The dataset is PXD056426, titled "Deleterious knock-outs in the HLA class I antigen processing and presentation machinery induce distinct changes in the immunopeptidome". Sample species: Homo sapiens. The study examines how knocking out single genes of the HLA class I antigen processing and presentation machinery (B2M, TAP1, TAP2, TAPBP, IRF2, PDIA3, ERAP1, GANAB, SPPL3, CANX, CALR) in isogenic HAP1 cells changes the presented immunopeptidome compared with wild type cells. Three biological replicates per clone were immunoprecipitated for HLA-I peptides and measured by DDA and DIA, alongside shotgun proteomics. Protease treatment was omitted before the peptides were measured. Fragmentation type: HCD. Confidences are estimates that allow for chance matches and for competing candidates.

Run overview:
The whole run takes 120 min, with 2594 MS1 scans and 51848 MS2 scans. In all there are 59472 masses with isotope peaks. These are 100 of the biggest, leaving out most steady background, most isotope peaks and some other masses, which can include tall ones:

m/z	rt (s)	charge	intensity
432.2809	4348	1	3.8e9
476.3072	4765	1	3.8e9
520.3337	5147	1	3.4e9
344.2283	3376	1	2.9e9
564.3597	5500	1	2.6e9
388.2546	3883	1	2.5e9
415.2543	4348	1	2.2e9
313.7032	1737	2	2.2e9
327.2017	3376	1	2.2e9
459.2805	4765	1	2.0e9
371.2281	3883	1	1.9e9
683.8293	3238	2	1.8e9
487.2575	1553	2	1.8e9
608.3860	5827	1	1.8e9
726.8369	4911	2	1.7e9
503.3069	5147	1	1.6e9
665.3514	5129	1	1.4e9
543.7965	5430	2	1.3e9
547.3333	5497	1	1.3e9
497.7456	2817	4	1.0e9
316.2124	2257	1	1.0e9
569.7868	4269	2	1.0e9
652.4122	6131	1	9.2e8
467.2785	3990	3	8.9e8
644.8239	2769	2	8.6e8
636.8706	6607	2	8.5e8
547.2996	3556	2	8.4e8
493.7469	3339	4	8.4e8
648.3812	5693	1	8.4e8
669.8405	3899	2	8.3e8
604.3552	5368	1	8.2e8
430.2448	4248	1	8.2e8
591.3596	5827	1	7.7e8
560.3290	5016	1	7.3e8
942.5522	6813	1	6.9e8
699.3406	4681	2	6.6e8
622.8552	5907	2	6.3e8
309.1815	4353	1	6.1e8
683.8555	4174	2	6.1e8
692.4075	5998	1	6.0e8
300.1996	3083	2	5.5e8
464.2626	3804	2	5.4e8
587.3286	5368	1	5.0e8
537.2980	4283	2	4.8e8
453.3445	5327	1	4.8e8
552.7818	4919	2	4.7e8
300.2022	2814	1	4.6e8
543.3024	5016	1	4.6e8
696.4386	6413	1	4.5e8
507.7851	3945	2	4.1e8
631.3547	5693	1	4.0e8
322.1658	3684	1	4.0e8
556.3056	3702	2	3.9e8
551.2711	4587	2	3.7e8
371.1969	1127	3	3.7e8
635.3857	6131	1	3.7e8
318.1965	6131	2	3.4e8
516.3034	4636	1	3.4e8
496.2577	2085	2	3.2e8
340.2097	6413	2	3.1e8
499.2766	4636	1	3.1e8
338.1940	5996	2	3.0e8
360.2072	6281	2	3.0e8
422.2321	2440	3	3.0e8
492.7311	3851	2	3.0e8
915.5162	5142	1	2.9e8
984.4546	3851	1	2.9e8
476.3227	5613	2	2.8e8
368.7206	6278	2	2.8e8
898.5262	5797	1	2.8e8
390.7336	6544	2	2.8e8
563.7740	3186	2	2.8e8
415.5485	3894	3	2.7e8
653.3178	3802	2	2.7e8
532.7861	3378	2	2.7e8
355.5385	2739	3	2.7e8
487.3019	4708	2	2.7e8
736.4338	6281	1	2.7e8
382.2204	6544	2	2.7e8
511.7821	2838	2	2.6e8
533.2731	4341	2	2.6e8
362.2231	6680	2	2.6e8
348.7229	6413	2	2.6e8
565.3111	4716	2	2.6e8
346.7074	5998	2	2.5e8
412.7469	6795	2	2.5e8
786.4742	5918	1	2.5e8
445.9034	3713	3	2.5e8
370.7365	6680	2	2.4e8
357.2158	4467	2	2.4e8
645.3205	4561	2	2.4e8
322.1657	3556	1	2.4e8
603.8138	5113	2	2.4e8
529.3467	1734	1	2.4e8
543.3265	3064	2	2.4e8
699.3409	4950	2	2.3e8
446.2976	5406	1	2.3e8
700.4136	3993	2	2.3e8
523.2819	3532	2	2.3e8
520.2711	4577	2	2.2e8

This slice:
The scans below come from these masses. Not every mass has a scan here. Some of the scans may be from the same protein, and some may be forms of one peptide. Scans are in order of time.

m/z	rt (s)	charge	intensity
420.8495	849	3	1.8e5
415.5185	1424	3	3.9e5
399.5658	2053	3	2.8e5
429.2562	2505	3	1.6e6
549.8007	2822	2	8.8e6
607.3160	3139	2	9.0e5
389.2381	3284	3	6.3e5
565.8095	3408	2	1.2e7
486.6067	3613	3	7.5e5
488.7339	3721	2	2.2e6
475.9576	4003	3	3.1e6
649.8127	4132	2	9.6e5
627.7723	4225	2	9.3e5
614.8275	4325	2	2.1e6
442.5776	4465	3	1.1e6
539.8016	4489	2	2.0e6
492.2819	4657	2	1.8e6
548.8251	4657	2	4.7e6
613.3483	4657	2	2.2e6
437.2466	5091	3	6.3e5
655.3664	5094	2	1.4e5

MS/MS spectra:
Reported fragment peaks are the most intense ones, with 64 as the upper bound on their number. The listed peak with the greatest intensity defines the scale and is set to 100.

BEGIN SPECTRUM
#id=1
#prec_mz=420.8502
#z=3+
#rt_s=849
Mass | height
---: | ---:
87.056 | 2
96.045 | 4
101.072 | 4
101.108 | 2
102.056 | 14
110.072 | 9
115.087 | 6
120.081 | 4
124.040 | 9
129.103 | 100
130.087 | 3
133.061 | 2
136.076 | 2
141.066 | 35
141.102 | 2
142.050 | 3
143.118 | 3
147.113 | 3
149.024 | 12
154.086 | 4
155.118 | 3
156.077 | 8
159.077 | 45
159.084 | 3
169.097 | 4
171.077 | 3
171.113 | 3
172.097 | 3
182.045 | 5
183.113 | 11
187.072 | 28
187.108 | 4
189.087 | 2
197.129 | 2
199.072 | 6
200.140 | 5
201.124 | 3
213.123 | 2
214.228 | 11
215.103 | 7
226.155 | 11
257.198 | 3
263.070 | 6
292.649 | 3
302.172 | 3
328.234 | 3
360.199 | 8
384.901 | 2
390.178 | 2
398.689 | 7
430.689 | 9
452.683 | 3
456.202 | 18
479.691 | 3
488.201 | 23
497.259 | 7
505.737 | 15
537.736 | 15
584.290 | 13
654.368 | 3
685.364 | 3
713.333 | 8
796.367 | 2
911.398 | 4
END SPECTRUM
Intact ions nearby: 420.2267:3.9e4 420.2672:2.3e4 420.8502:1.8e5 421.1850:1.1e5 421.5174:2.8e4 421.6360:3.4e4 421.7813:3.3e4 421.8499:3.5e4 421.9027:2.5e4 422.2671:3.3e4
Peptide: GEVDM(ox)ESHRNA, probability 99%
Fragment matches: 159.08 -> a2; 187.07 -> b2; 488.20 -> y8^2; 456.20 -> y8-CH4SO^2; 505.74 -> y9-CH4SO^2; 537.74 -> y9^2; 102.06 -> immonium E; 584.29 -> y5; 110.07 -> immonium H; 430.69 -> y7^2; 713.33 -> y6; 360.20 -> y3; 497.26 -> y4; 398.69 -> y7-CH4SO^2; 911.40 -> y8-CH4SO; 479.69 -> y8-NH3^2; 292.65 -> y5^2; 796.37 -> y7-CH4SO; 87.06 -> immonium N

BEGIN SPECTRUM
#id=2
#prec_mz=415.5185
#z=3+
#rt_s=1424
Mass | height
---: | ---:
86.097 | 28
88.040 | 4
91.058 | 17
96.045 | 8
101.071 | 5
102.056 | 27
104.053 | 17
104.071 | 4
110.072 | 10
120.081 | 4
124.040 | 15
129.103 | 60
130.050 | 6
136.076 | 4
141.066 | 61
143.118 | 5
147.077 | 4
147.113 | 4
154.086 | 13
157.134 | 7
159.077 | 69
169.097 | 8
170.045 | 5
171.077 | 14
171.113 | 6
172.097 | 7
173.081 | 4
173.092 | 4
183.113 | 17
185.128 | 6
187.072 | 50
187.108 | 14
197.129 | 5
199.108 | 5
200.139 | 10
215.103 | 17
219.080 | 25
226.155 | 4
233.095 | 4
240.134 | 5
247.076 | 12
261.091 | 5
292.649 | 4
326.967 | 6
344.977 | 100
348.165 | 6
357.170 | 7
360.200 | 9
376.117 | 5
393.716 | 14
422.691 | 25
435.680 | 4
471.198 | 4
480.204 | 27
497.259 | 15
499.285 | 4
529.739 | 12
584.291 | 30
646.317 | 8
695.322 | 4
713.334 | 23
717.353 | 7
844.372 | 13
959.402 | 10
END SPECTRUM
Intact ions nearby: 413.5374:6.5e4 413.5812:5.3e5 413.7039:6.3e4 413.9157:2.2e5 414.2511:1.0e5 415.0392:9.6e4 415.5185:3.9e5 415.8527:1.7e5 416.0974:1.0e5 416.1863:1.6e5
Relative to scan 1, this peptide measures about 16.00 Da lighter. Recurring here: that scan's b2, y3, y4, y5, y5^2 and y6. Shifted by that mass, divided by the ion's charge: that scan's y7^2 to 422.69, y8^2 to 480.20, y9^2 to 529.74.
Peptide: GEVDMESHRNA, probability 99%
Fragment matches: 159.08 -> a2; 187.07 -> b2; 584.29 -> y5; 480.20 -> y8^2; 102.06 -> immonium E; 422.69 -> y7^2; 713.33 -> y6; 104.05 -> immonium M; 497.26 -> y4; 844.37 -> y7; 529.74 -> y9^2; 110.07 -> immonium H; 959.40 -> y8; 360.20 -> y3; 357.17 -> y6^2; 348.17 -> y6-H2O^2; 376.12 -> internal DME; 471.20 -> y8-H2O^2; 695.32 -> y6-H2O; 292.65 -> y5^2; 88.04 -> immonium D

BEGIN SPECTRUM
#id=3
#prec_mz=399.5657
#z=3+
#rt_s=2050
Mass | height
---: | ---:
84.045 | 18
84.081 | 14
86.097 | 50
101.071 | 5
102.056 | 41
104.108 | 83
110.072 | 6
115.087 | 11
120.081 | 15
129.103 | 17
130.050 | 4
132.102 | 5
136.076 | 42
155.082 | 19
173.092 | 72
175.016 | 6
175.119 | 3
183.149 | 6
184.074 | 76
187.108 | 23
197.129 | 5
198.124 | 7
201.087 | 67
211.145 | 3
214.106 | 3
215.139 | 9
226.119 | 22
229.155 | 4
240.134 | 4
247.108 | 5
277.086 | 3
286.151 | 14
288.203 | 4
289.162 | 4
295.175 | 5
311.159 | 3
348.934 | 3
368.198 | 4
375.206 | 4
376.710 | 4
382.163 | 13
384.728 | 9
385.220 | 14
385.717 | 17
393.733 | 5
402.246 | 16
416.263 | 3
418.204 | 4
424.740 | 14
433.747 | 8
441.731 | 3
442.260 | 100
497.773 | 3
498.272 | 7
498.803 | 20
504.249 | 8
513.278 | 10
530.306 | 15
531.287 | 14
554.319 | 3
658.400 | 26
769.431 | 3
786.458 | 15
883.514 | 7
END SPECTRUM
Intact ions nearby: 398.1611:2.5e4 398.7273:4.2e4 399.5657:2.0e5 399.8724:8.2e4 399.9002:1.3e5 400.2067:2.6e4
Peptide: AELPQKNQRL, probability 99%
Fragment matches: 442.26 -> y7^2; 173.09 -> a2; 201.09 -> b2; 86.10 -> immonium L/I; 102.06 -> immonium E; 658.40 -> y5; 226.12 -> internal PQ; 498.80 -> y8^2; 84.05 -> immonium E-H2O; 786.46 -> y6; 530.31 -> y4; 84.08 -> immonium K-NH3; 385.22 -> y6-NH3^2; 513.28 -> y4-NH3; 433.75 -> y7-NH3^2; 883.51 -> y7; 198.12 -> internal PQ-CO; 183.15 -> internal LP-CO; 393.73 -> y6^2; 101.07 -> immonium Q; 295.18 -> y7^3; 132.10 -> y1; 288.20 -> y2; 211.15 -> internal LP; 769.43 -> y6-NH3; 416.26 -> y3; 554.32 -> y9-H2O^2

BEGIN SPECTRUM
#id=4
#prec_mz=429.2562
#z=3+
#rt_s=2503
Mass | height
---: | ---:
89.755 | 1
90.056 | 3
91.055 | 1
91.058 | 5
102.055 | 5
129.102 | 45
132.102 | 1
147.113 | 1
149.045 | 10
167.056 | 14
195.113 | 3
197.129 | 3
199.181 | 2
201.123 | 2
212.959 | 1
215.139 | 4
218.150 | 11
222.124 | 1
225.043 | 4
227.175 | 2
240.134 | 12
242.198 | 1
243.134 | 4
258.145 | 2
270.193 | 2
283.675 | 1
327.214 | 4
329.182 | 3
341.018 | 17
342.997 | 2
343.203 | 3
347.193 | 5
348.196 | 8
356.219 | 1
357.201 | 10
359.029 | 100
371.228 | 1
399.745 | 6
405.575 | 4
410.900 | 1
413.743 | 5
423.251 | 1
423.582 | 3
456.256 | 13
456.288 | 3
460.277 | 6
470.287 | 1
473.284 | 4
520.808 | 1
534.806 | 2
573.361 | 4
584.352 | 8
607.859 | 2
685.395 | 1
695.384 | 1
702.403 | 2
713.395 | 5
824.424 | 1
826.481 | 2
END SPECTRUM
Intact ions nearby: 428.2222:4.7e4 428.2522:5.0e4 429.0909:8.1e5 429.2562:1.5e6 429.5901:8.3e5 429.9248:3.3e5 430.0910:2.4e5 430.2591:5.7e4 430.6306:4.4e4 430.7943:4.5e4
Peptide: RLGEKEILEKA, probability 99%
Fragment matches: 456.26 -> b4; 218.15 -> y2; 357.20 -> b6^2; 348.20 -> b6-H2O^2; 584.35 -> b5; 460.28 -> y4; 713.40 -> b6; 102.06 -> immonium E; 413.74 -> b7^2; 347.19 -> y3; 573.36 -> y5; 327.21 -> b3; 329.18 -> y3-H2O; 423.58 -> parent-NH3^3; 90.06 -> y1; 270.19 -> b2; 201.12 -> y2-NH3; 702.40 -> y6; 826.48 -> b7; 534.81 -> b9^2; 356.22 -> internal EIL; 685.40 -> a6; 695.38 -> b6-H2O; 283.68 -> b5-H2O^2; 470.29 -> b8^2; 371.23 -> internal KEI; 242.20 -> a2; 423.25 -> parent-H2O^3

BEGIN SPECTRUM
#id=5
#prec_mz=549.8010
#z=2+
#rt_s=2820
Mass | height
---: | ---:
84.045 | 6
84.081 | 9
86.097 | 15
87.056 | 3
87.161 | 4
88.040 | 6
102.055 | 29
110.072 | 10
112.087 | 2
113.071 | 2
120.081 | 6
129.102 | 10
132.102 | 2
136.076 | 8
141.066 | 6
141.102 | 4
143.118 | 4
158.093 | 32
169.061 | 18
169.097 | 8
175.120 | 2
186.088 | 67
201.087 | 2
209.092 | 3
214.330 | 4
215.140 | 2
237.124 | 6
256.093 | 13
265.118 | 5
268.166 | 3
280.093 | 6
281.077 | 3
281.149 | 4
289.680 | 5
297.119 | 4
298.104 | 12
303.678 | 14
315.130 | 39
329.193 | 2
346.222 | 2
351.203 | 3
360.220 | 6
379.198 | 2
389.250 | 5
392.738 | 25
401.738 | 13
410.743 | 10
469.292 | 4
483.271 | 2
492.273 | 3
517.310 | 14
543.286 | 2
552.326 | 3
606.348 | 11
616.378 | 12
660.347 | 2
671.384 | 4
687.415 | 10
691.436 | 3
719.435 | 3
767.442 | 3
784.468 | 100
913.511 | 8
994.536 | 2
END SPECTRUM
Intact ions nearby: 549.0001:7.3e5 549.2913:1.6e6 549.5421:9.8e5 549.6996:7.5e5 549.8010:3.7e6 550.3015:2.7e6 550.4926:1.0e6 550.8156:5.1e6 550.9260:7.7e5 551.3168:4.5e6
Peptide: NAEPAVQRTL, probability 99%
Fragment matches: 784.47 -> y7; 186.09 -> b2; 315.13 -> b3; 158.09 -> a2; 102.06 -> immonium E; 392.74 -> y7^2; 169.06 -> b2-NH3; 86.10 -> immonium L/I; 517.31 -> y4; 298.10 -> b3-NH3; 616.38 -> y5; 687.42 -> y6; 169.10 -> internal PA; 913.51 -> y8; 84.05 -> immonium E-H2O; 389.25 -> y3; 141.10 -> internal PA-CO; 297.12 -> b3-H2O; 268.17 -> internal PAV; 552.33 -> internal PAVQR; 87.06 -> a1; 767.44 -> y7-NH3; 112.09 -> immonium R-NH3; 132.10 -> y1; 201.09 -> internal AE; 215.14 -> y2-H2O

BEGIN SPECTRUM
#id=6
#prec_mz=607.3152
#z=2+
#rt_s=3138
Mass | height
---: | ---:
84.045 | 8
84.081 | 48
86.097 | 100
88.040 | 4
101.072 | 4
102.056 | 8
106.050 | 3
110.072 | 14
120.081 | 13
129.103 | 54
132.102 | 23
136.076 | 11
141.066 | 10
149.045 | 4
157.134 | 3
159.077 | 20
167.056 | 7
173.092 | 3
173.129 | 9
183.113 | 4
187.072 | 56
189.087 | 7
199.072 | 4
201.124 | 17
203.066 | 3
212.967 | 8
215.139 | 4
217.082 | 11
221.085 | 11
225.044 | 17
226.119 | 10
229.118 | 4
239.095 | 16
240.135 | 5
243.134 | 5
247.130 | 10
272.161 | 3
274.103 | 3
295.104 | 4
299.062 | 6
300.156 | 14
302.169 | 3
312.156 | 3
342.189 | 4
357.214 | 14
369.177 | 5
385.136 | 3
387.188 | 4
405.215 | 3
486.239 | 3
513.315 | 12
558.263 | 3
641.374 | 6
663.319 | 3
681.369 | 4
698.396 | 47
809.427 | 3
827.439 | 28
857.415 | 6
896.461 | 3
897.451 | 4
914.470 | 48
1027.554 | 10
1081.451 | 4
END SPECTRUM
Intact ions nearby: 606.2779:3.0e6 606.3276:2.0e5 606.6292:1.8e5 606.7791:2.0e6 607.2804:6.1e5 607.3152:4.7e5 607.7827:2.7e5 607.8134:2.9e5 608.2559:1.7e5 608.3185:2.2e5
Peptide: GELSEGQRPQL, probability 99%
Fragment matches: 86.10 -> immonium L/I; 187.07 -> b2; 914.47 -> y8; 698.40 -> y6; 827.44 -> y7; 132.10 -> y1; 159.08 -> a2; 201.12 -> internal LS; 300.16 -> b3; 357.21 -> y3; 513.32 -> y4; 217.08 -> internal SE; 226.12 -> internal PQ; 1027.55 -> y9; 173.13 -> internal LS-CO; 84.05 -> immonium E-H2O; 102.06 -> immonium E; 189.09 -> internal SE-CO; 641.37 -> y5; 857.42 -> b8; 243.13 -> y2-NH3; 369.18 -> b4-H2O; 387.19 -> b4; 897.45 -> y8-NH3; 199.07 -> internal SE-H2O; 101.07 -> immonium Q; 342.19 -> internal GQR; 183.11 -> internal LS-H2O; 681.37 -> y6-NH3; 896.46 -> y8-H2O; 405.22 -> y7-H2O^2; 809.43 -> y7-H2O; 274.10 -> internal SEG; 272.16 -> a3

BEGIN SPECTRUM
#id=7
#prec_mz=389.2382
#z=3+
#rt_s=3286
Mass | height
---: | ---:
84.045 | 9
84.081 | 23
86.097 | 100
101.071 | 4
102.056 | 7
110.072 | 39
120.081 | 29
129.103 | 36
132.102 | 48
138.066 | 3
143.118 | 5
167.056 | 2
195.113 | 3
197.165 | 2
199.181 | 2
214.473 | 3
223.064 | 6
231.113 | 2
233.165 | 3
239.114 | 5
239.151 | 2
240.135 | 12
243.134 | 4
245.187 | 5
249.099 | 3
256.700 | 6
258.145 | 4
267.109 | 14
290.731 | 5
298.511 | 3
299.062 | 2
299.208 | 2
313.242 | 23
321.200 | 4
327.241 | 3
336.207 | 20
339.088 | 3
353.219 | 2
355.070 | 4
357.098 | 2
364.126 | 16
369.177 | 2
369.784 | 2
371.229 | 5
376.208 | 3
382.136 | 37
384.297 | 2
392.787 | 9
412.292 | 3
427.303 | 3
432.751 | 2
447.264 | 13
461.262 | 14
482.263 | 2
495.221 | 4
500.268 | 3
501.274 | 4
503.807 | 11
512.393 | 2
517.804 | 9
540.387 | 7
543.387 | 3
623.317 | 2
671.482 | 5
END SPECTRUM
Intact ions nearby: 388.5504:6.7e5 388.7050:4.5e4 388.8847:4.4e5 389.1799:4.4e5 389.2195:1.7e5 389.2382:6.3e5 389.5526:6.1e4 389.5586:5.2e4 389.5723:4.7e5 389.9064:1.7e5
Peptide: HEDIKKGILL, probability 99%
Fragment matches: 86.10 -> immonium L/I; 132.10 -> y1; 110.07 -> immonium H; 382.14 -> b3; 84.08 -> immonium K-NH3; 364.13 -> b3-H2O; 461.26 -> b8^2; 267.11 -> b2; 84.05 -> immonium E-H2O; 517.80 -> b9^2; 392.79 -> y7^2; 102.06 -> immonium E; 239.11 -> a2; 245.19 -> y2; 671.48 -> y6; 495.22 -> b4; 376.21 -> b6^2; 543.39 -> y5; 427.30 -> internal IKKG; 249.10 -> b2-H2O; 412.29 -> internal KGIL; 623.32 -> b5; 299.21 -> internal KGI

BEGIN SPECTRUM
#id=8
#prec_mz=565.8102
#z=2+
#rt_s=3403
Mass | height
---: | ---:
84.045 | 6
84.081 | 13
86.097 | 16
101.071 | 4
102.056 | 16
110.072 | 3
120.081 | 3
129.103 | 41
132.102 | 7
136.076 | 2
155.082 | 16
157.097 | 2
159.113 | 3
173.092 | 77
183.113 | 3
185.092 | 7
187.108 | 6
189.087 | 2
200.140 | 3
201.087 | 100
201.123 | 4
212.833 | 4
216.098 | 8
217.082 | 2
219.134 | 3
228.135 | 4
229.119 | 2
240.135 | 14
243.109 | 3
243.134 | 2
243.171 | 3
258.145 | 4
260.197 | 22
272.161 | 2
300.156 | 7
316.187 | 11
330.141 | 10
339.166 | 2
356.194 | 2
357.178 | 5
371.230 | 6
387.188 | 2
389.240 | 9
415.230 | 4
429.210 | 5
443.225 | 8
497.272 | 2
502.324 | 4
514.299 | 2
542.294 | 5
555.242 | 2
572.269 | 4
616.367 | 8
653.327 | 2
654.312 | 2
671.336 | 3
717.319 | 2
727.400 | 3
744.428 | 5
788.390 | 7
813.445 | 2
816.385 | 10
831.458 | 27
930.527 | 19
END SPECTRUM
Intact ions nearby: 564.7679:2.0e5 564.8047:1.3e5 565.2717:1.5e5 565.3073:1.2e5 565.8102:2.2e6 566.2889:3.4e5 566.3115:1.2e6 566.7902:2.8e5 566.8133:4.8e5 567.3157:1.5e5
Peptide: AEVSQNIEKL, probability 99%
Fragment matches: 201.09 -> b2; 173.09 -> a2; 831.46 -> y7; 260.20 -> y2; 930.53 -> y8; 102.06 -> immonium E; 86.10 -> immonium L/I; 240.14 -> internal EK-H2O; 84.08 -> immonium K-NH3; 330.14 -> internal SQN; 389.24 -> y3; 216.10 -> internal SQ; 616.37 -> y5; 443.23 -> internal SQNI; 132.10 -> y1; 300.16 -> b3; 187.11 -> internal VS; 371.23 -> y3-H2O; 84.05 -> immonium E-H2O; 357.18 -> internal NIE; 744.43 -> y6; 429.21 -> internal VSQN; 502.32 -> y4; 228.14 -> internal NI; 258.15 -> internal EK; 101.07 -> immonium Q; 201.12 -> internal EV-CO; 727.40 -> y6-NH3; 159.11 -> internal VS-CO; 200.14 -> internal NI-CO; 243.17 -> y2-NH3; 243.11 -> internal QN; 387.19 -> b4; 243.13 -> internal IE; 813.45 -> y7-H2O; 272.16 -> a3; 339.17 -> internal NIE-H2O; 229.12 -> internal EV; 356.19 -> internal QNI

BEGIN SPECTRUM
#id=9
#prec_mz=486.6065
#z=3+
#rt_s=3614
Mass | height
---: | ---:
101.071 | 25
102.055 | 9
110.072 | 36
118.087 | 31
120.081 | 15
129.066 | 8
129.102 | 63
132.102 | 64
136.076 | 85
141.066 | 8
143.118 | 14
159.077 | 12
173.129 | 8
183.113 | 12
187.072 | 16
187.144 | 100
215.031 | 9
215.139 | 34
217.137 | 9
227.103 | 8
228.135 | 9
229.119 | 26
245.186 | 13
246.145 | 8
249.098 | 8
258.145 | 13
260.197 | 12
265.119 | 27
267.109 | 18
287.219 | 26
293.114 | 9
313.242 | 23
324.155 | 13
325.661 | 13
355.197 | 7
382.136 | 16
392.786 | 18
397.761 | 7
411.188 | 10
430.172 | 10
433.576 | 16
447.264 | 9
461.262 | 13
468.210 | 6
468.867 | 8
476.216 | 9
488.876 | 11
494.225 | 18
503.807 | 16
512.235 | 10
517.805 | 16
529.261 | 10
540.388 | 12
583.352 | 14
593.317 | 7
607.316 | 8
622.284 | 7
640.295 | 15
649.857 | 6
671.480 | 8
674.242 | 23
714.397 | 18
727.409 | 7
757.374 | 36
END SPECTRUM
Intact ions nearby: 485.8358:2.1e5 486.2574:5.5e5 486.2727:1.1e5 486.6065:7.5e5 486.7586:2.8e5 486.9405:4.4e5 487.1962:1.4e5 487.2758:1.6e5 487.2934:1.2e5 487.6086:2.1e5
Compared with scan 7, this peptide measures about 292.10 Da heavier. The peaks in common include scan 7's y1, y2, y6 and y7^2. Shifted by that mass, divided by the ion's charge: scan 7's b3 to 674.24 (b5 here), b8^2 to 607.32 (b10^2 here).
Peptide: YEHEDIKKGILL, probability 99%
Fragment matches: 136.08 -> immonium Y; 132.10 -> y1; 110.07 -> immonium H; 265.12 -> a2; 674.24 -> b5; 392.79 -> y7^2; 382.14 -> internal HED; 583.35 -> y10^2; 245.19 -> y2; 430.17 -> b3; 293.11 -> b2; 102.06 -> immonium E; 671.48 -> y6; 607.32 -> b10^2

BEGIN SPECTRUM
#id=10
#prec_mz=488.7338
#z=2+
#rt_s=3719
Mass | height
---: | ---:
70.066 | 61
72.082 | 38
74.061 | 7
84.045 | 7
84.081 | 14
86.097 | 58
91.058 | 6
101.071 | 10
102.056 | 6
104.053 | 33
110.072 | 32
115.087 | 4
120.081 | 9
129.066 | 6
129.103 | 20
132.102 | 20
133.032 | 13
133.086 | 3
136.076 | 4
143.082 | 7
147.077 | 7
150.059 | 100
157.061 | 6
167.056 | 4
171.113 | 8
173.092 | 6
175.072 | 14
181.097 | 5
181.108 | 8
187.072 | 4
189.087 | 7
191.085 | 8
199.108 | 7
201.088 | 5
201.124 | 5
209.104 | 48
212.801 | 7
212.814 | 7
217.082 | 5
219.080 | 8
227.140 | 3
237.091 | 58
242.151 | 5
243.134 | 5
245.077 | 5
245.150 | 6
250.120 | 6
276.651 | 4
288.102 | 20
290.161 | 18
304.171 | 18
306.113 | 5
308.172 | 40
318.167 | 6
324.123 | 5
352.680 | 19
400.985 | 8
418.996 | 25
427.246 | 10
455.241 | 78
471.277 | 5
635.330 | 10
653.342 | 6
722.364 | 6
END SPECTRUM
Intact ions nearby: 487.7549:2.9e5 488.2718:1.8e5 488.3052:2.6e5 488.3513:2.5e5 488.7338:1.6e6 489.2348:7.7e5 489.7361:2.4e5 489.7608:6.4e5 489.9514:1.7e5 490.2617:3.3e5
Peptide: HAVFPTSSM, probability 99%
Fragment matches: 150.06 -> y1; 455.24 -> b4; 70.07 -> immonium P; 237.09 -> y2; 209.10 -> b2; 308.17 -> b3; 72.08 -> immonium V; 104.05 -> immonium M; 110.07 -> immonium H; 290.16 -> b3-H2O; 175.07 -> internal SS; 635.33 -> b6-H2O; 427.25 -> a4; 120.08 -> immonium F; 181.11 -> a2; 171.11 -> internal AV; 219.08 -> y2-H2O; 147.08 -> internal SS-CO; 74.06 -> immonium T; 189.09 -> internal TS; 199.11 -> internal PT; 722.36 -> b7-H2O; 318.17 -> b6-H2O^2; 157.06 -> internal SS-H2O; 653.34 -> b6; 181.10 -> internal PT-H2O; 306.11 -> y3-H2O; 324.12 -> y3; 276.65 -> b5^2

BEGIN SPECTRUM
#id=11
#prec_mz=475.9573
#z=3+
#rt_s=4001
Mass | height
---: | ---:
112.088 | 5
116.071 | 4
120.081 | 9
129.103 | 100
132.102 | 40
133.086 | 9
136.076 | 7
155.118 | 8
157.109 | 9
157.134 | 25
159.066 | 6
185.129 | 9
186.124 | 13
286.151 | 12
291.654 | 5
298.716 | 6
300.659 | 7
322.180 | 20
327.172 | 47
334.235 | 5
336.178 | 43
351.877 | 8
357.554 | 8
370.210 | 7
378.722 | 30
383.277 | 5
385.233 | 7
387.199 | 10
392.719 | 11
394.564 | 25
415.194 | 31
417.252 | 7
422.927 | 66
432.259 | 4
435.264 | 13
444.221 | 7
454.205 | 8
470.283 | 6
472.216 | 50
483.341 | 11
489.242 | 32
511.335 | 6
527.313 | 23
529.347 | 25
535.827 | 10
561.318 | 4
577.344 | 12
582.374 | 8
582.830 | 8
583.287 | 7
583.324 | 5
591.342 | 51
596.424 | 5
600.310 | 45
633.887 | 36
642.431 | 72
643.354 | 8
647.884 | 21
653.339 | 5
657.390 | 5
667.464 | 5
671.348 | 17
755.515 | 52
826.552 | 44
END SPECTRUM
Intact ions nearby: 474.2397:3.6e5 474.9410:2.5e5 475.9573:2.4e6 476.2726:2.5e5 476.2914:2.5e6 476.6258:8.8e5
Peptide: REEGKALLRQIL, probability 99%
Fragment matches: 642.43 -> y5; 755.52 -> y6; 591.34 -> b10^2; 472.22 -> b4; 327.17 -> b6-H2O^2; 600.31 -> b5; 826.55 -> y7; 336.18 -> b6^2; 132.10 -> y1; 415.19 -> b3; 157.13 -> internal AL-CO; 529.35 -> y4; 527.31 -> b9^2; 647.88 -> b11^2; 671.35 -> b6; 186.12 -> internal GK; 286.15 -> b2; 392.72 -> b7^2; 387.20 -> a3; 185.13 -> internal AL; 582.83 -> b10-NH3^2; 454.21 -> b4-H2O; 643.35 -> a6; 300.66 -> b5^2; 444.22 -> a4; 583.29 -> b5-NH3; 511.34 -> y4-H2O; 470.28 -> parent-NH3^3; 383.28 -> internal LLR; 112.09 -> immonium R-NH3; 291.65 -> b5-H2O^2; 653.34 -> b6-H2O

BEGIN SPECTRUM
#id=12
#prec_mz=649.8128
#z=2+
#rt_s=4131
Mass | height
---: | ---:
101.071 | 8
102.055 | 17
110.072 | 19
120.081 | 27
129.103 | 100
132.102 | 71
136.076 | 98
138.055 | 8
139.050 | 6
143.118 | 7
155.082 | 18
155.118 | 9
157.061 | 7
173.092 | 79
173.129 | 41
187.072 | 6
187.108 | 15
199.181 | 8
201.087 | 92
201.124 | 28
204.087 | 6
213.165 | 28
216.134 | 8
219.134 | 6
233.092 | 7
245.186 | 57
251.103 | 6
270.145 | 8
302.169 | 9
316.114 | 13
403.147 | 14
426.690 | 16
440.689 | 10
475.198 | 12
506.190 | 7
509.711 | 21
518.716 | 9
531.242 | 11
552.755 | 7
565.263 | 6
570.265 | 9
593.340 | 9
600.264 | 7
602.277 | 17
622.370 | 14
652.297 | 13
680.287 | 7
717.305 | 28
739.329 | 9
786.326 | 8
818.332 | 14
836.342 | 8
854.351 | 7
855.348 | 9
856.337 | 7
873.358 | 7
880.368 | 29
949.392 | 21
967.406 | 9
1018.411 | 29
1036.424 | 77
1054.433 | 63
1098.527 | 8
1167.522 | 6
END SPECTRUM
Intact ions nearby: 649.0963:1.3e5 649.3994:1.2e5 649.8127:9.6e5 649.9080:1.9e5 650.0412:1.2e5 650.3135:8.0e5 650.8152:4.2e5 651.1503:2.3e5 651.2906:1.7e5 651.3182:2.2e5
Peptide: AEDSKADYSSIL, probability 99%
Fragment matches: 136.08 -> immonium Y; 201.09 -> b2; 173.09 -> a2; 1036.42 -> b10-H2O; 132.10 -> y1; 1054.43 -> b10; 245.19 -> y2; 173.13 -> internal SI-CO; 880.37 -> b8; 717.31 -> b7; 201.12 -> internal SI; 949.39 -> b9-H2O; 102.06 -> immonium E; 602.28 -> b6; 403.15 -> b4; 316.11 -> b3; 475.20 -> b9-H2O^2; 531.24 -> b5; 440.69 -> b8^2; 967.41 -> b9; 518.72 -> b10-H2O^2; 216.13 -> internal SK; 1098.53 -> y10; 233.09 -> internal YS-H2O; 1167.52 -> b11; 251.10 -> internal YS; 187.07 -> internal AD

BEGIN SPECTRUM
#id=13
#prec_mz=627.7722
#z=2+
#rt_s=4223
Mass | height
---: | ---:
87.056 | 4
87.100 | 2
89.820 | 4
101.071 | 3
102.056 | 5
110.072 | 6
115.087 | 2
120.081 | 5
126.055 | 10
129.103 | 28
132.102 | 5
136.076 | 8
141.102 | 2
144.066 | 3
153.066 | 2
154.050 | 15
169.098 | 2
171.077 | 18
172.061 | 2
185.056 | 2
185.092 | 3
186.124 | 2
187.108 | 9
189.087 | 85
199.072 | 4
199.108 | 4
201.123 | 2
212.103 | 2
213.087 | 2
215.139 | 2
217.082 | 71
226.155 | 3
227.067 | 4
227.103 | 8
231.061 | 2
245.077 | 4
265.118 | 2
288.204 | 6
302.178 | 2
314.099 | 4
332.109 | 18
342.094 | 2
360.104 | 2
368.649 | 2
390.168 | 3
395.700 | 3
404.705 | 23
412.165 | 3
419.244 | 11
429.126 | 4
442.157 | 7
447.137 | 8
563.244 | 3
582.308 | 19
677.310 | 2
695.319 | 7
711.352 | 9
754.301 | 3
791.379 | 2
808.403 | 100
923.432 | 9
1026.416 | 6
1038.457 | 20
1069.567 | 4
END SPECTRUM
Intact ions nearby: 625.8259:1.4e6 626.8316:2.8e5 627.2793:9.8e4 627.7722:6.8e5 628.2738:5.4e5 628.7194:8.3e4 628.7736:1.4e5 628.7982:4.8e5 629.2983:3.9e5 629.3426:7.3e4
Peptide: SEDDPEYMRL, probability 99%
Fragment matches: 808.40 -> y6; 189.09 -> a2; 217.08 -> b2; 404.71 -> y6^2; 1038.46 -> y8; 582.31 -> y4; 332.11 -> b3; 419.24 -> y3; 711.35 -> y5; 923.43 -> y7; 136.08 -> immonium Y; 447.14 -> b4; 227.10 -> internal PE; 288.20 -> y2; 102.06 -> immonium E; 132.10 -> y1; 429.13 -> b4-H2O; 314.10 -> b3-H2O; 199.07 -> b2-H2O; 245.08 -> internal ED; 227.07 -> internal ED-H2O; 199.11 -> internal PE-CO; 390.17 -> internal PEY; 185.09 -> internal DP-CO; 395.70 -> y6-H2O^2; 677.31 -> internal PEYMR; 342.09 -> internal EDD-H2O; 231.06 -> internal DD; 791.38 -> y6-NH3; 360.10 -> internal EDD; 213.09 -> internal DP

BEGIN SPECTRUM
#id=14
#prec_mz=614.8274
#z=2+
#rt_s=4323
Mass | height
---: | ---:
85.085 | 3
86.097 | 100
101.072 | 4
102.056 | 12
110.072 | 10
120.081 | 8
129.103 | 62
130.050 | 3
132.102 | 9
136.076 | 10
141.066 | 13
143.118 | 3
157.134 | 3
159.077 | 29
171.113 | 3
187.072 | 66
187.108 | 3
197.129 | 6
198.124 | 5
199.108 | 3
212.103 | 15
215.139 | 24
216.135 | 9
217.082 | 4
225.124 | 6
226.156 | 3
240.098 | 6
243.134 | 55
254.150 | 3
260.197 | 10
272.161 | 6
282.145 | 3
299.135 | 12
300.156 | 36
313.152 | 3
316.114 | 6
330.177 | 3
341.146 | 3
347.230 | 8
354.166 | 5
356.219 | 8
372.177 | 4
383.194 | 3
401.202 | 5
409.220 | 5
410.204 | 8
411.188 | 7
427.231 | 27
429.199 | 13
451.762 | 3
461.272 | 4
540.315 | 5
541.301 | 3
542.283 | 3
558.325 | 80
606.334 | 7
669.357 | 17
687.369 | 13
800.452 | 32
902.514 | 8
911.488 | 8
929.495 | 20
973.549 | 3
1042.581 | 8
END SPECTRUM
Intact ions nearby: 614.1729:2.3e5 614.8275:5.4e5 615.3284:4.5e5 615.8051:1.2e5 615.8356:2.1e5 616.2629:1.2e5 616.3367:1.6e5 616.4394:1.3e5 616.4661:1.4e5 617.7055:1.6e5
Peptide: GELELEPNSKL, probability 99%
Fragment matches: 86.10 -> immonium L/I; 558.33 -> y5; 187.07 -> b2; 243.13 -> internal EL; 300.16 -> b3; 800.45 -> y7; 159.08 -> a2; 427.23 -> internal PNSK; 215.14 -> internal EL-CO; 929.50 -> y8; 669.36 -> y6-H2O; 212.10 -> internal PN; 429.20 -> b4; 687.37 -> y6; 299.14 -> internal PNS; 102.06 -> immonium E; 260.20 -> y2; 132.10 -> y1; 216.14 -> internal SK; 347.23 -> y3; 1042.58 -> y9; 911.49 -> y8-H2O; 356.22 -> internal LEL; 411.19 -> b4-H2O; 225.12 -> internal EL-H2O; 272.16 -> a3; 354.17 -> internal ELE-H2O; 540.32 -> y5-H2O; 198.12 -> internal SK-H2O; 401.20 -> a4; 372.18 -> internal ELE; 461.27 -> y4; 341.15 -> internal EPN; 330.18 -> internal NSK; 282.15 -> b3-H2O; 541.30 -> y5-NH3; 542.28 -> b5

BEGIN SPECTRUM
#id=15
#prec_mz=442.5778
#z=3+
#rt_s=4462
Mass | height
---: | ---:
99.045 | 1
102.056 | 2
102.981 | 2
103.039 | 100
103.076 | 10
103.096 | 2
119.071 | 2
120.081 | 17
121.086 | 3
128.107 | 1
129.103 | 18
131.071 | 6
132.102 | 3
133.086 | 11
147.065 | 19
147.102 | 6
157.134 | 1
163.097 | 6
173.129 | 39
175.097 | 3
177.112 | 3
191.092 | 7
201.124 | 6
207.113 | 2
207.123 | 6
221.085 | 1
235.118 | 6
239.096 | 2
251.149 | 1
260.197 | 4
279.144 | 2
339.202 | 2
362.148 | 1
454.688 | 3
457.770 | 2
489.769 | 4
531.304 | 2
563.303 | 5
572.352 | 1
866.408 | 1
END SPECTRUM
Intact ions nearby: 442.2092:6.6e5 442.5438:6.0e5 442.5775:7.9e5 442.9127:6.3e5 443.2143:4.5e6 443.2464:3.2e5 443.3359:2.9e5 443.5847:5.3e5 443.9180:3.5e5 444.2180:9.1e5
Peptide: SLFSDKQM(ox)IKL, probability 90%
Fragment matches: 173.13 -> a2; 120.08 -> immonium F; 201.12 -> b2; 563.30 -> y9^2; 260.20 -> y2; 489.77 -> y8^2; 132.10 -> y1; 121.09 -> immonium F M+1; 531.30 -> y9-CH4SO^2; 457.77 -> y8-CH4SO^2

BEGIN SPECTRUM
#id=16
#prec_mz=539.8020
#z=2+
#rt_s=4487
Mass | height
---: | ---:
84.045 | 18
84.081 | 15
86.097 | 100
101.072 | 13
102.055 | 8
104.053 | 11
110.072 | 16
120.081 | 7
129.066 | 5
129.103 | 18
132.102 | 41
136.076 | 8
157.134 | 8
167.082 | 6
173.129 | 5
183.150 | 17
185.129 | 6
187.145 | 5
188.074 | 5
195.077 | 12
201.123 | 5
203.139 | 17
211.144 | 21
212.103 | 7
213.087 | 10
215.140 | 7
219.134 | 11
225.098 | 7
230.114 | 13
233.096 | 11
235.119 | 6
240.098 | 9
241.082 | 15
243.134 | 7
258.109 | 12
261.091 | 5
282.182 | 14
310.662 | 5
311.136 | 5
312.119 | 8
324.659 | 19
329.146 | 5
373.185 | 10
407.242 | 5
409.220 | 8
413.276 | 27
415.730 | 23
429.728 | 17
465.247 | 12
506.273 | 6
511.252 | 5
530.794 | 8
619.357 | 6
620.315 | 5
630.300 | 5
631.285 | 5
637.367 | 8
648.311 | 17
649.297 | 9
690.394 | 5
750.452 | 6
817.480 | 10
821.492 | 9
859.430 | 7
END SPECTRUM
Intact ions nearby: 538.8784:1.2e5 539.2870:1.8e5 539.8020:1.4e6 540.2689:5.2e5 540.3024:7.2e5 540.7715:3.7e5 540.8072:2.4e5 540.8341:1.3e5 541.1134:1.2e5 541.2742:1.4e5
Peptide: QEALSHPLAL, probability 99%
Fragment matches: 86.10 -> immonium L/I; 132.10 -> y1; 413.28 -> y4; 211.14 -> internal PL; 324.66 -> b6-H2O^2; 84.05 -> immonium E-H2O; 429.73 -> b8-H2O^2; 183.15 -> internal PL-CO; 648.31 -> b6-H2O; 203.14 -> y2; 110.07 -> immonium H; 241.08 -> b2-NH3; 282.18 -> internal PLA; 230.11 -> a2; 101.07 -> a1; 258.11 -> b2; 465.25 -> b9-H2O^2; 373.19 -> b7-H2O^2; 649.30 -> b6-NH3; 240.10 -> b2-H2O; 821.49 -> y8; 637.37 -> y6; 530.79 -> parent-H2O^2; 409.22 -> internal ALSH; 312.12 -> b3-NH3; 102.06 -> immonium E; 225.10 -> internal SH; 859.43 -> b8-NH3; 185.13 -> y2-H2O; 619.36 -> y6-H2O; 750.45 -> y7; 235.12 -> internal HP; 311.14 -> b3-H2O; 511.25 -> b5-H2O; 201.12 -> internal LS; 173.13 -> internal LS-CO; 329.15 -> b3

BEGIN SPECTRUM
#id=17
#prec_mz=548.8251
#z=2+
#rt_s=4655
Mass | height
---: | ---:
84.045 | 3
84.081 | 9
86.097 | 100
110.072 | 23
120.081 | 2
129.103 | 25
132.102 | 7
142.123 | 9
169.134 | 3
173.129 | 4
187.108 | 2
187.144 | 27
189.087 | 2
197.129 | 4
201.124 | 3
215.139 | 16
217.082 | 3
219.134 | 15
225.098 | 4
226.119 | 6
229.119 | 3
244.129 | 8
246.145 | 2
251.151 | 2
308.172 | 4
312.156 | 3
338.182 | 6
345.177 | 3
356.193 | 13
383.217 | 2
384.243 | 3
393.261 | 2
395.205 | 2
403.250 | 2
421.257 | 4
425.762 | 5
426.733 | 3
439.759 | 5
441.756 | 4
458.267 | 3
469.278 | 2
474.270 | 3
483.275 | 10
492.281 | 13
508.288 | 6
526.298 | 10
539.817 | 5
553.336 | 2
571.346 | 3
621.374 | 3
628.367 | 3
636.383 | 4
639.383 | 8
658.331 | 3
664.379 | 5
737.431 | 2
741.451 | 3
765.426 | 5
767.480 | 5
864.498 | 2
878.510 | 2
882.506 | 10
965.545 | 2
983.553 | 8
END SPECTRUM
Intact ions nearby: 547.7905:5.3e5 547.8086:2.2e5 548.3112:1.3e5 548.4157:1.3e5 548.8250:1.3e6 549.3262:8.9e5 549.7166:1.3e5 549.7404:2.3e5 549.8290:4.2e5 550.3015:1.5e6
Peptide: ITDKLGLHSL, probability 99%
Fragment matches: 86.10 -> immonium L/I; 187.14 -> a2; 110.07 -> immonium H; 215.14 -> b2; 219.13 -> y2; 356.19 -> y3; 492.28 -> y9^2; 882.51 -> y8; 526.30 -> y5; 483.28 -> b9^2; 84.08 -> immonium K-NH3; 639.38 -> y6; 244.13 -> internal DK; 983.55 -> y9; 132.10 -> y1; 338.18 -> y3-H2O; 508.29 -> y5-H2O; 539.82 -> parent-H2O^2; 439.76 -> b8^2; 767.48 -> y7; 225.10 -> internal HS; 308.17 -> internal GLH; 197.13 -> b2-H2O; 421.26 -> internal LGLH; 441.76 -> y8^2; 628.37 -> b6; 384.24 -> y7^2; 312.16 -> b3-H2O; 741.45 -> b7; 217.08 -> internal TD; 621.37 -> y6-H2O; 201.12 -> y2-H2O; 345.18 -> internal TDK; 571.35 -> b5; 474.27 -> b9-H2O^2; 458.27 -> b4; 878.51 -> b8; 965.55 -> b9; 395.21 -> internal GLHS; 251.15 -> internal LH; 469.28 -> y4; 864.50 -> y8-H2O; 189.09 -> internal TD-CO; 553.34 -> b5-H2O

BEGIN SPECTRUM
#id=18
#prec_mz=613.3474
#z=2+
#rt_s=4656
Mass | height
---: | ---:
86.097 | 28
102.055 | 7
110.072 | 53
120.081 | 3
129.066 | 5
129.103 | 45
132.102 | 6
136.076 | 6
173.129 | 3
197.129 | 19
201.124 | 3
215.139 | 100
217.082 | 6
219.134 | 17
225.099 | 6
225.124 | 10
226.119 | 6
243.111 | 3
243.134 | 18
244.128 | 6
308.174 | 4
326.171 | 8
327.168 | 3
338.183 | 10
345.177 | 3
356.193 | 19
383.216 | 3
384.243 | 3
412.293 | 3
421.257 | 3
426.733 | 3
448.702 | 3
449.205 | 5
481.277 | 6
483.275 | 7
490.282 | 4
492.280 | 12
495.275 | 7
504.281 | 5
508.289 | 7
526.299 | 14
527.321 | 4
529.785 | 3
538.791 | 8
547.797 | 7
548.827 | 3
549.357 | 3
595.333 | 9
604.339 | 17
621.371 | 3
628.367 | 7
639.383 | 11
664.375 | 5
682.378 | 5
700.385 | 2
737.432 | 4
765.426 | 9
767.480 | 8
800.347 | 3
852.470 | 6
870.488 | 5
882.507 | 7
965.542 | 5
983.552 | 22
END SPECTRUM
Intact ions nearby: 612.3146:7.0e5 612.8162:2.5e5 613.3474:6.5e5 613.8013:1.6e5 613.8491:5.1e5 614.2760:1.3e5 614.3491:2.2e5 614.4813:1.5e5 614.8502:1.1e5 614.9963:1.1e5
Against scan 17, the neutral mass is about 129.04 Da heavier. The peaks in common include that scan's y3, y5, y6, y7, y7^2, y8, y9 and y9^2. Shifted by that mass, divided by the ion's charge: scan 17's b5 to 700.39 (b6 here), b7 to 870.49 (b8 here), b8^2 to 504.28 (b9^2 here), b9^2 to 547.80 (b10^2 here).
Peptide: EITDKLGLHSL, probability 99%
Fragment matches: 215.14 -> a2; 110.07 -> immonium H; 86.10 -> immonium L/I; 983.55 -> y9; 356.19 -> y3; 243.13 -> b2; 604.34 -> parent-H2O^2; 219.13 -> y2; 526.30 -> y5; 492.28 -> y9^2; 639.38 -> y6; 225.12 -> b2-H2O; 338.18 -> y3-H2O; 538.79 -> b10-H2O^2; 767.48 -> y7; 326.17 -> b3-H2O; 495.28 -> b9-H2O^2; 508.29 -> y5-H2O; 882.51 -> y8; 547.80 -> b10^2; 483.28 -> y9-H2O^2; 102.06 -> a1; 132.10 -> y1; 225.10 -> internal HS; 244.13 -> internal DK; 217.08 -> internal TD; 504.28 -> b9^2; 682.38 -> b6-H2O; 870.49 -> b8; 965.54 -> y9-H2O; 308.17 -> internal GLH; 621.37 -> y6-H2O; 412.29 -> internal KLGL; 201.12 -> y2-H2O; 345.18 -> internal TDK; 421.26 -> internal LGLH; 327.17 -> internal TDK-H2O; 548.83 -> y10^2; 384.24 -> y7^2; 700.39 -> b6

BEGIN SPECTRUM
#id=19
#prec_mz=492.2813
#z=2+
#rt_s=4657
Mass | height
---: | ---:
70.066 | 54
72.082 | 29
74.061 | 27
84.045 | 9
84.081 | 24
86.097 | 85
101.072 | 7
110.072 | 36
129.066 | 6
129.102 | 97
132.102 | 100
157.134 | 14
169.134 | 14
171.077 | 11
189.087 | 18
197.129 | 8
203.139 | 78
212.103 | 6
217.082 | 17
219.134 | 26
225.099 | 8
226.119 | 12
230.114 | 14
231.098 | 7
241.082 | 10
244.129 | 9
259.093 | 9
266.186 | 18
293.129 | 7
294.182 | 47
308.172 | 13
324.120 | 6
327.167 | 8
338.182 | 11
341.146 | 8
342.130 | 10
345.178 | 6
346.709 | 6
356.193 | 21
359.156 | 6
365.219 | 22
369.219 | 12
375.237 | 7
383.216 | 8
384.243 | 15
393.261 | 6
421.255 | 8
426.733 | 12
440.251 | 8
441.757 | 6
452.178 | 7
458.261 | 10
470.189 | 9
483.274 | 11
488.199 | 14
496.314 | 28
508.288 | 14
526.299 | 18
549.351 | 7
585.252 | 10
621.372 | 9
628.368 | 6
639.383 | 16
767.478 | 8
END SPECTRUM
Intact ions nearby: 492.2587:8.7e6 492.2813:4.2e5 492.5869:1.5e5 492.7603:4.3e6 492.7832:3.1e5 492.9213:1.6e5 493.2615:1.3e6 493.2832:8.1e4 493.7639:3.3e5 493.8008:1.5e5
Compared with scan 17, the neutral mass is about 113.09 Da lighter. The peaks in common include that scan's y1, y2, y3, y5, y6, y7, y7^2 and y8^2. Moved by the same mass, divided by the ion's charge: that scan's b4 to 345.18 (b3 here), b5 to 458.26 (b4 here), b7 to 628.37 (b6 here), b8^2 to 383.22 (b7^2 here), b9^2 to 426.73 (b8^2 here).
Peptide: TDKLGLHSL, probability 99%
Fragment matches: 132.10 -> y1; 86.10 -> immonium L/I; 110.07 -> immonium H; 74.06 -> a1; 219.13 -> y2; 84.08 -> immonium K-NH3; 356.19 -> y3; 526.30 -> y5; 189.09 -> a2; 217.08 -> b2; 639.38 -> y6; 384.24 -> y7^2; 508.29 -> y5-H2O; 308.17 -> internal GLH; 426.73 -> b8^2; 338.18 -> y3-H2O; 483.27 -> parent-H2O^2; 458.26 -> b4; 244.13 -> internal DK; 621.37 -> y6-H2O; 383.22 -> b7^2; 767.48 -> y7; 327.17 -> b3-H2O; 440.25 -> b4-H2O; 421.26 -> internal LGLH; 225.10 -> internal HS; 375.24 -> y7-H2O^2; 345.18 -> b3; 628.37 -> b6; 441.76 -> y8^2

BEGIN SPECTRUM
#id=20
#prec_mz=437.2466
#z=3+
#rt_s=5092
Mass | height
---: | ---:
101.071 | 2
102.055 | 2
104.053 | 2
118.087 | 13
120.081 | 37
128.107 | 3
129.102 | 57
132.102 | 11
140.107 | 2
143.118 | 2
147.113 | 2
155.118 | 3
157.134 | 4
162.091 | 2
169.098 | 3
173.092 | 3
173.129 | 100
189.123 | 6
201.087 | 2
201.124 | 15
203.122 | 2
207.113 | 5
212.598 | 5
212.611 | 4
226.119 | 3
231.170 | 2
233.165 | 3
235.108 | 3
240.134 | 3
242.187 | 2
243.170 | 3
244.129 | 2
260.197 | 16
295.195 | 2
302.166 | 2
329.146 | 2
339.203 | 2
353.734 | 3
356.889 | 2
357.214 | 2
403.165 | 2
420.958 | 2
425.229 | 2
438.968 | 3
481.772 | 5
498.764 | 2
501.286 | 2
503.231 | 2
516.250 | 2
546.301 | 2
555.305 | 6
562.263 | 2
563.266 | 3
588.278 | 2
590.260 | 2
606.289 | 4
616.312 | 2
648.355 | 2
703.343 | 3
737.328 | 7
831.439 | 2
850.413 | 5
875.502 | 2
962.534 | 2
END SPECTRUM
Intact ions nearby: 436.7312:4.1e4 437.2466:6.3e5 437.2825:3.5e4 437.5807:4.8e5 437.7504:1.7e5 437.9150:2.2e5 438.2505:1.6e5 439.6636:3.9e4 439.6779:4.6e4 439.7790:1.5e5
Relative to scan 15, the neutral mass is about 15.99 Da lighter. Recurring here: scan 15's b2, y1 and y2. Moved by the same mass, divided by the ion's charge: that scan's y8^2 to 481.77, y9^2 to 555.31.
Peptide: SLFSDKQMIKL, probability 99%
Fragment matches: 173.13 -> a2; 120.08 -> immonium F; 260.20 -> y2; 201.12 -> b2; 132.10 -> y1; 555.31 -> y9^2; 481.77 -> y8^2; 207.11 -> internal FS-CO; 235.11 -> internal FS; 243.17 -> y2-NH3; 242.19 -> y2-H2O; 962.53 -> y8; 546.30 -> y9-H2O^2; 244.13 -> internal DK; 101.07 -> immonium Q; 104.05 -> immonium M; 503.23 -> internal DKQM; 875.50 -> y7; 501.29 -> internal KQMI

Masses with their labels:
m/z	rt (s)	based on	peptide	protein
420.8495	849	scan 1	GEVDM(ox)ESHRNA	CD99
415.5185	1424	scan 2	GEVDMESHRNA	CD99
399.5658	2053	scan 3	AELPQKNQRL	ARAP3
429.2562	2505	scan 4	RLGEKEILEKA	SETD3
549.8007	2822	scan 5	NAEPAVQRTL	CD99
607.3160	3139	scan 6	GELSEGQRPQL	KIAA0586
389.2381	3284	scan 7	HEDIKKGILL	MCM4
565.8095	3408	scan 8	AEVSQNIEKL	FNBP1
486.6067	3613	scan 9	YEHEDIKKGILL	MCM4
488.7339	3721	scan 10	HAVFPTSSM	ADD2
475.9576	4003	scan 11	REEGKALLRQIL	CDC23
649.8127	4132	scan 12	AEDSKADYSSIL	FNBP1
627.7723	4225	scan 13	SEDDPEYMRL	ADD2
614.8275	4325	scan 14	GELELEPNSKL	KIAA0586
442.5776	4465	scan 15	SLFSDKQM(ox)IKL	MCM4
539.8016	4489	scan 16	QEALSHPLAL	NUP160
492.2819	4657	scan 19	TDKLGLHSL	ARF1 (or a close relative)
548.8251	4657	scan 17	ITDKLGLHSL	ARF1 (or a close relative)
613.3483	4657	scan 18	EITDKLGLHSL	ARF1 (or a close relative)
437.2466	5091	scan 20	SLFSDKQMIKL	MCM4
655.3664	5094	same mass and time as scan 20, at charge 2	SLFSDKQMIKL	MCM4

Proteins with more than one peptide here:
- Scans 1, 2 and 5: 2 peptides of CD99 antigen (CD99, P14209). These scans cover residues 162-182 of its 185 residues.
- Scans 6 and 14: 2 peptides of Protein TALPID3 (KIAA0586, Q9BVV6). These scans cover residues 1322-1332 and 1391-1401 of its 1533 residues.
- Scans 7, 9, 15 and 20: 3 peptides of DNA replication licensing factor MCM4 (MCM4, P33991). These scans cover residues 344-354 and 471-482 of its 863 residues.
- Scans 8 and 12: 2 peptides of Formin-binding protein 1 (FNBP1, Q96RU3). These scans cover residues 183-194 and 459-468 of its 617 residues.
- Scans 10 and 13: 2 peptides of Beta-adducin (ADD2, P35612). These scans cover residues 25-34 and 99-107 of its 726 residues.
- Scans 17, 18 and 19: 3 peptides of ADP-ribosylation factor 1 (ARF1, P84077). These scans cover residues 138-148 of its 181 residues. Each could also come from a close relative.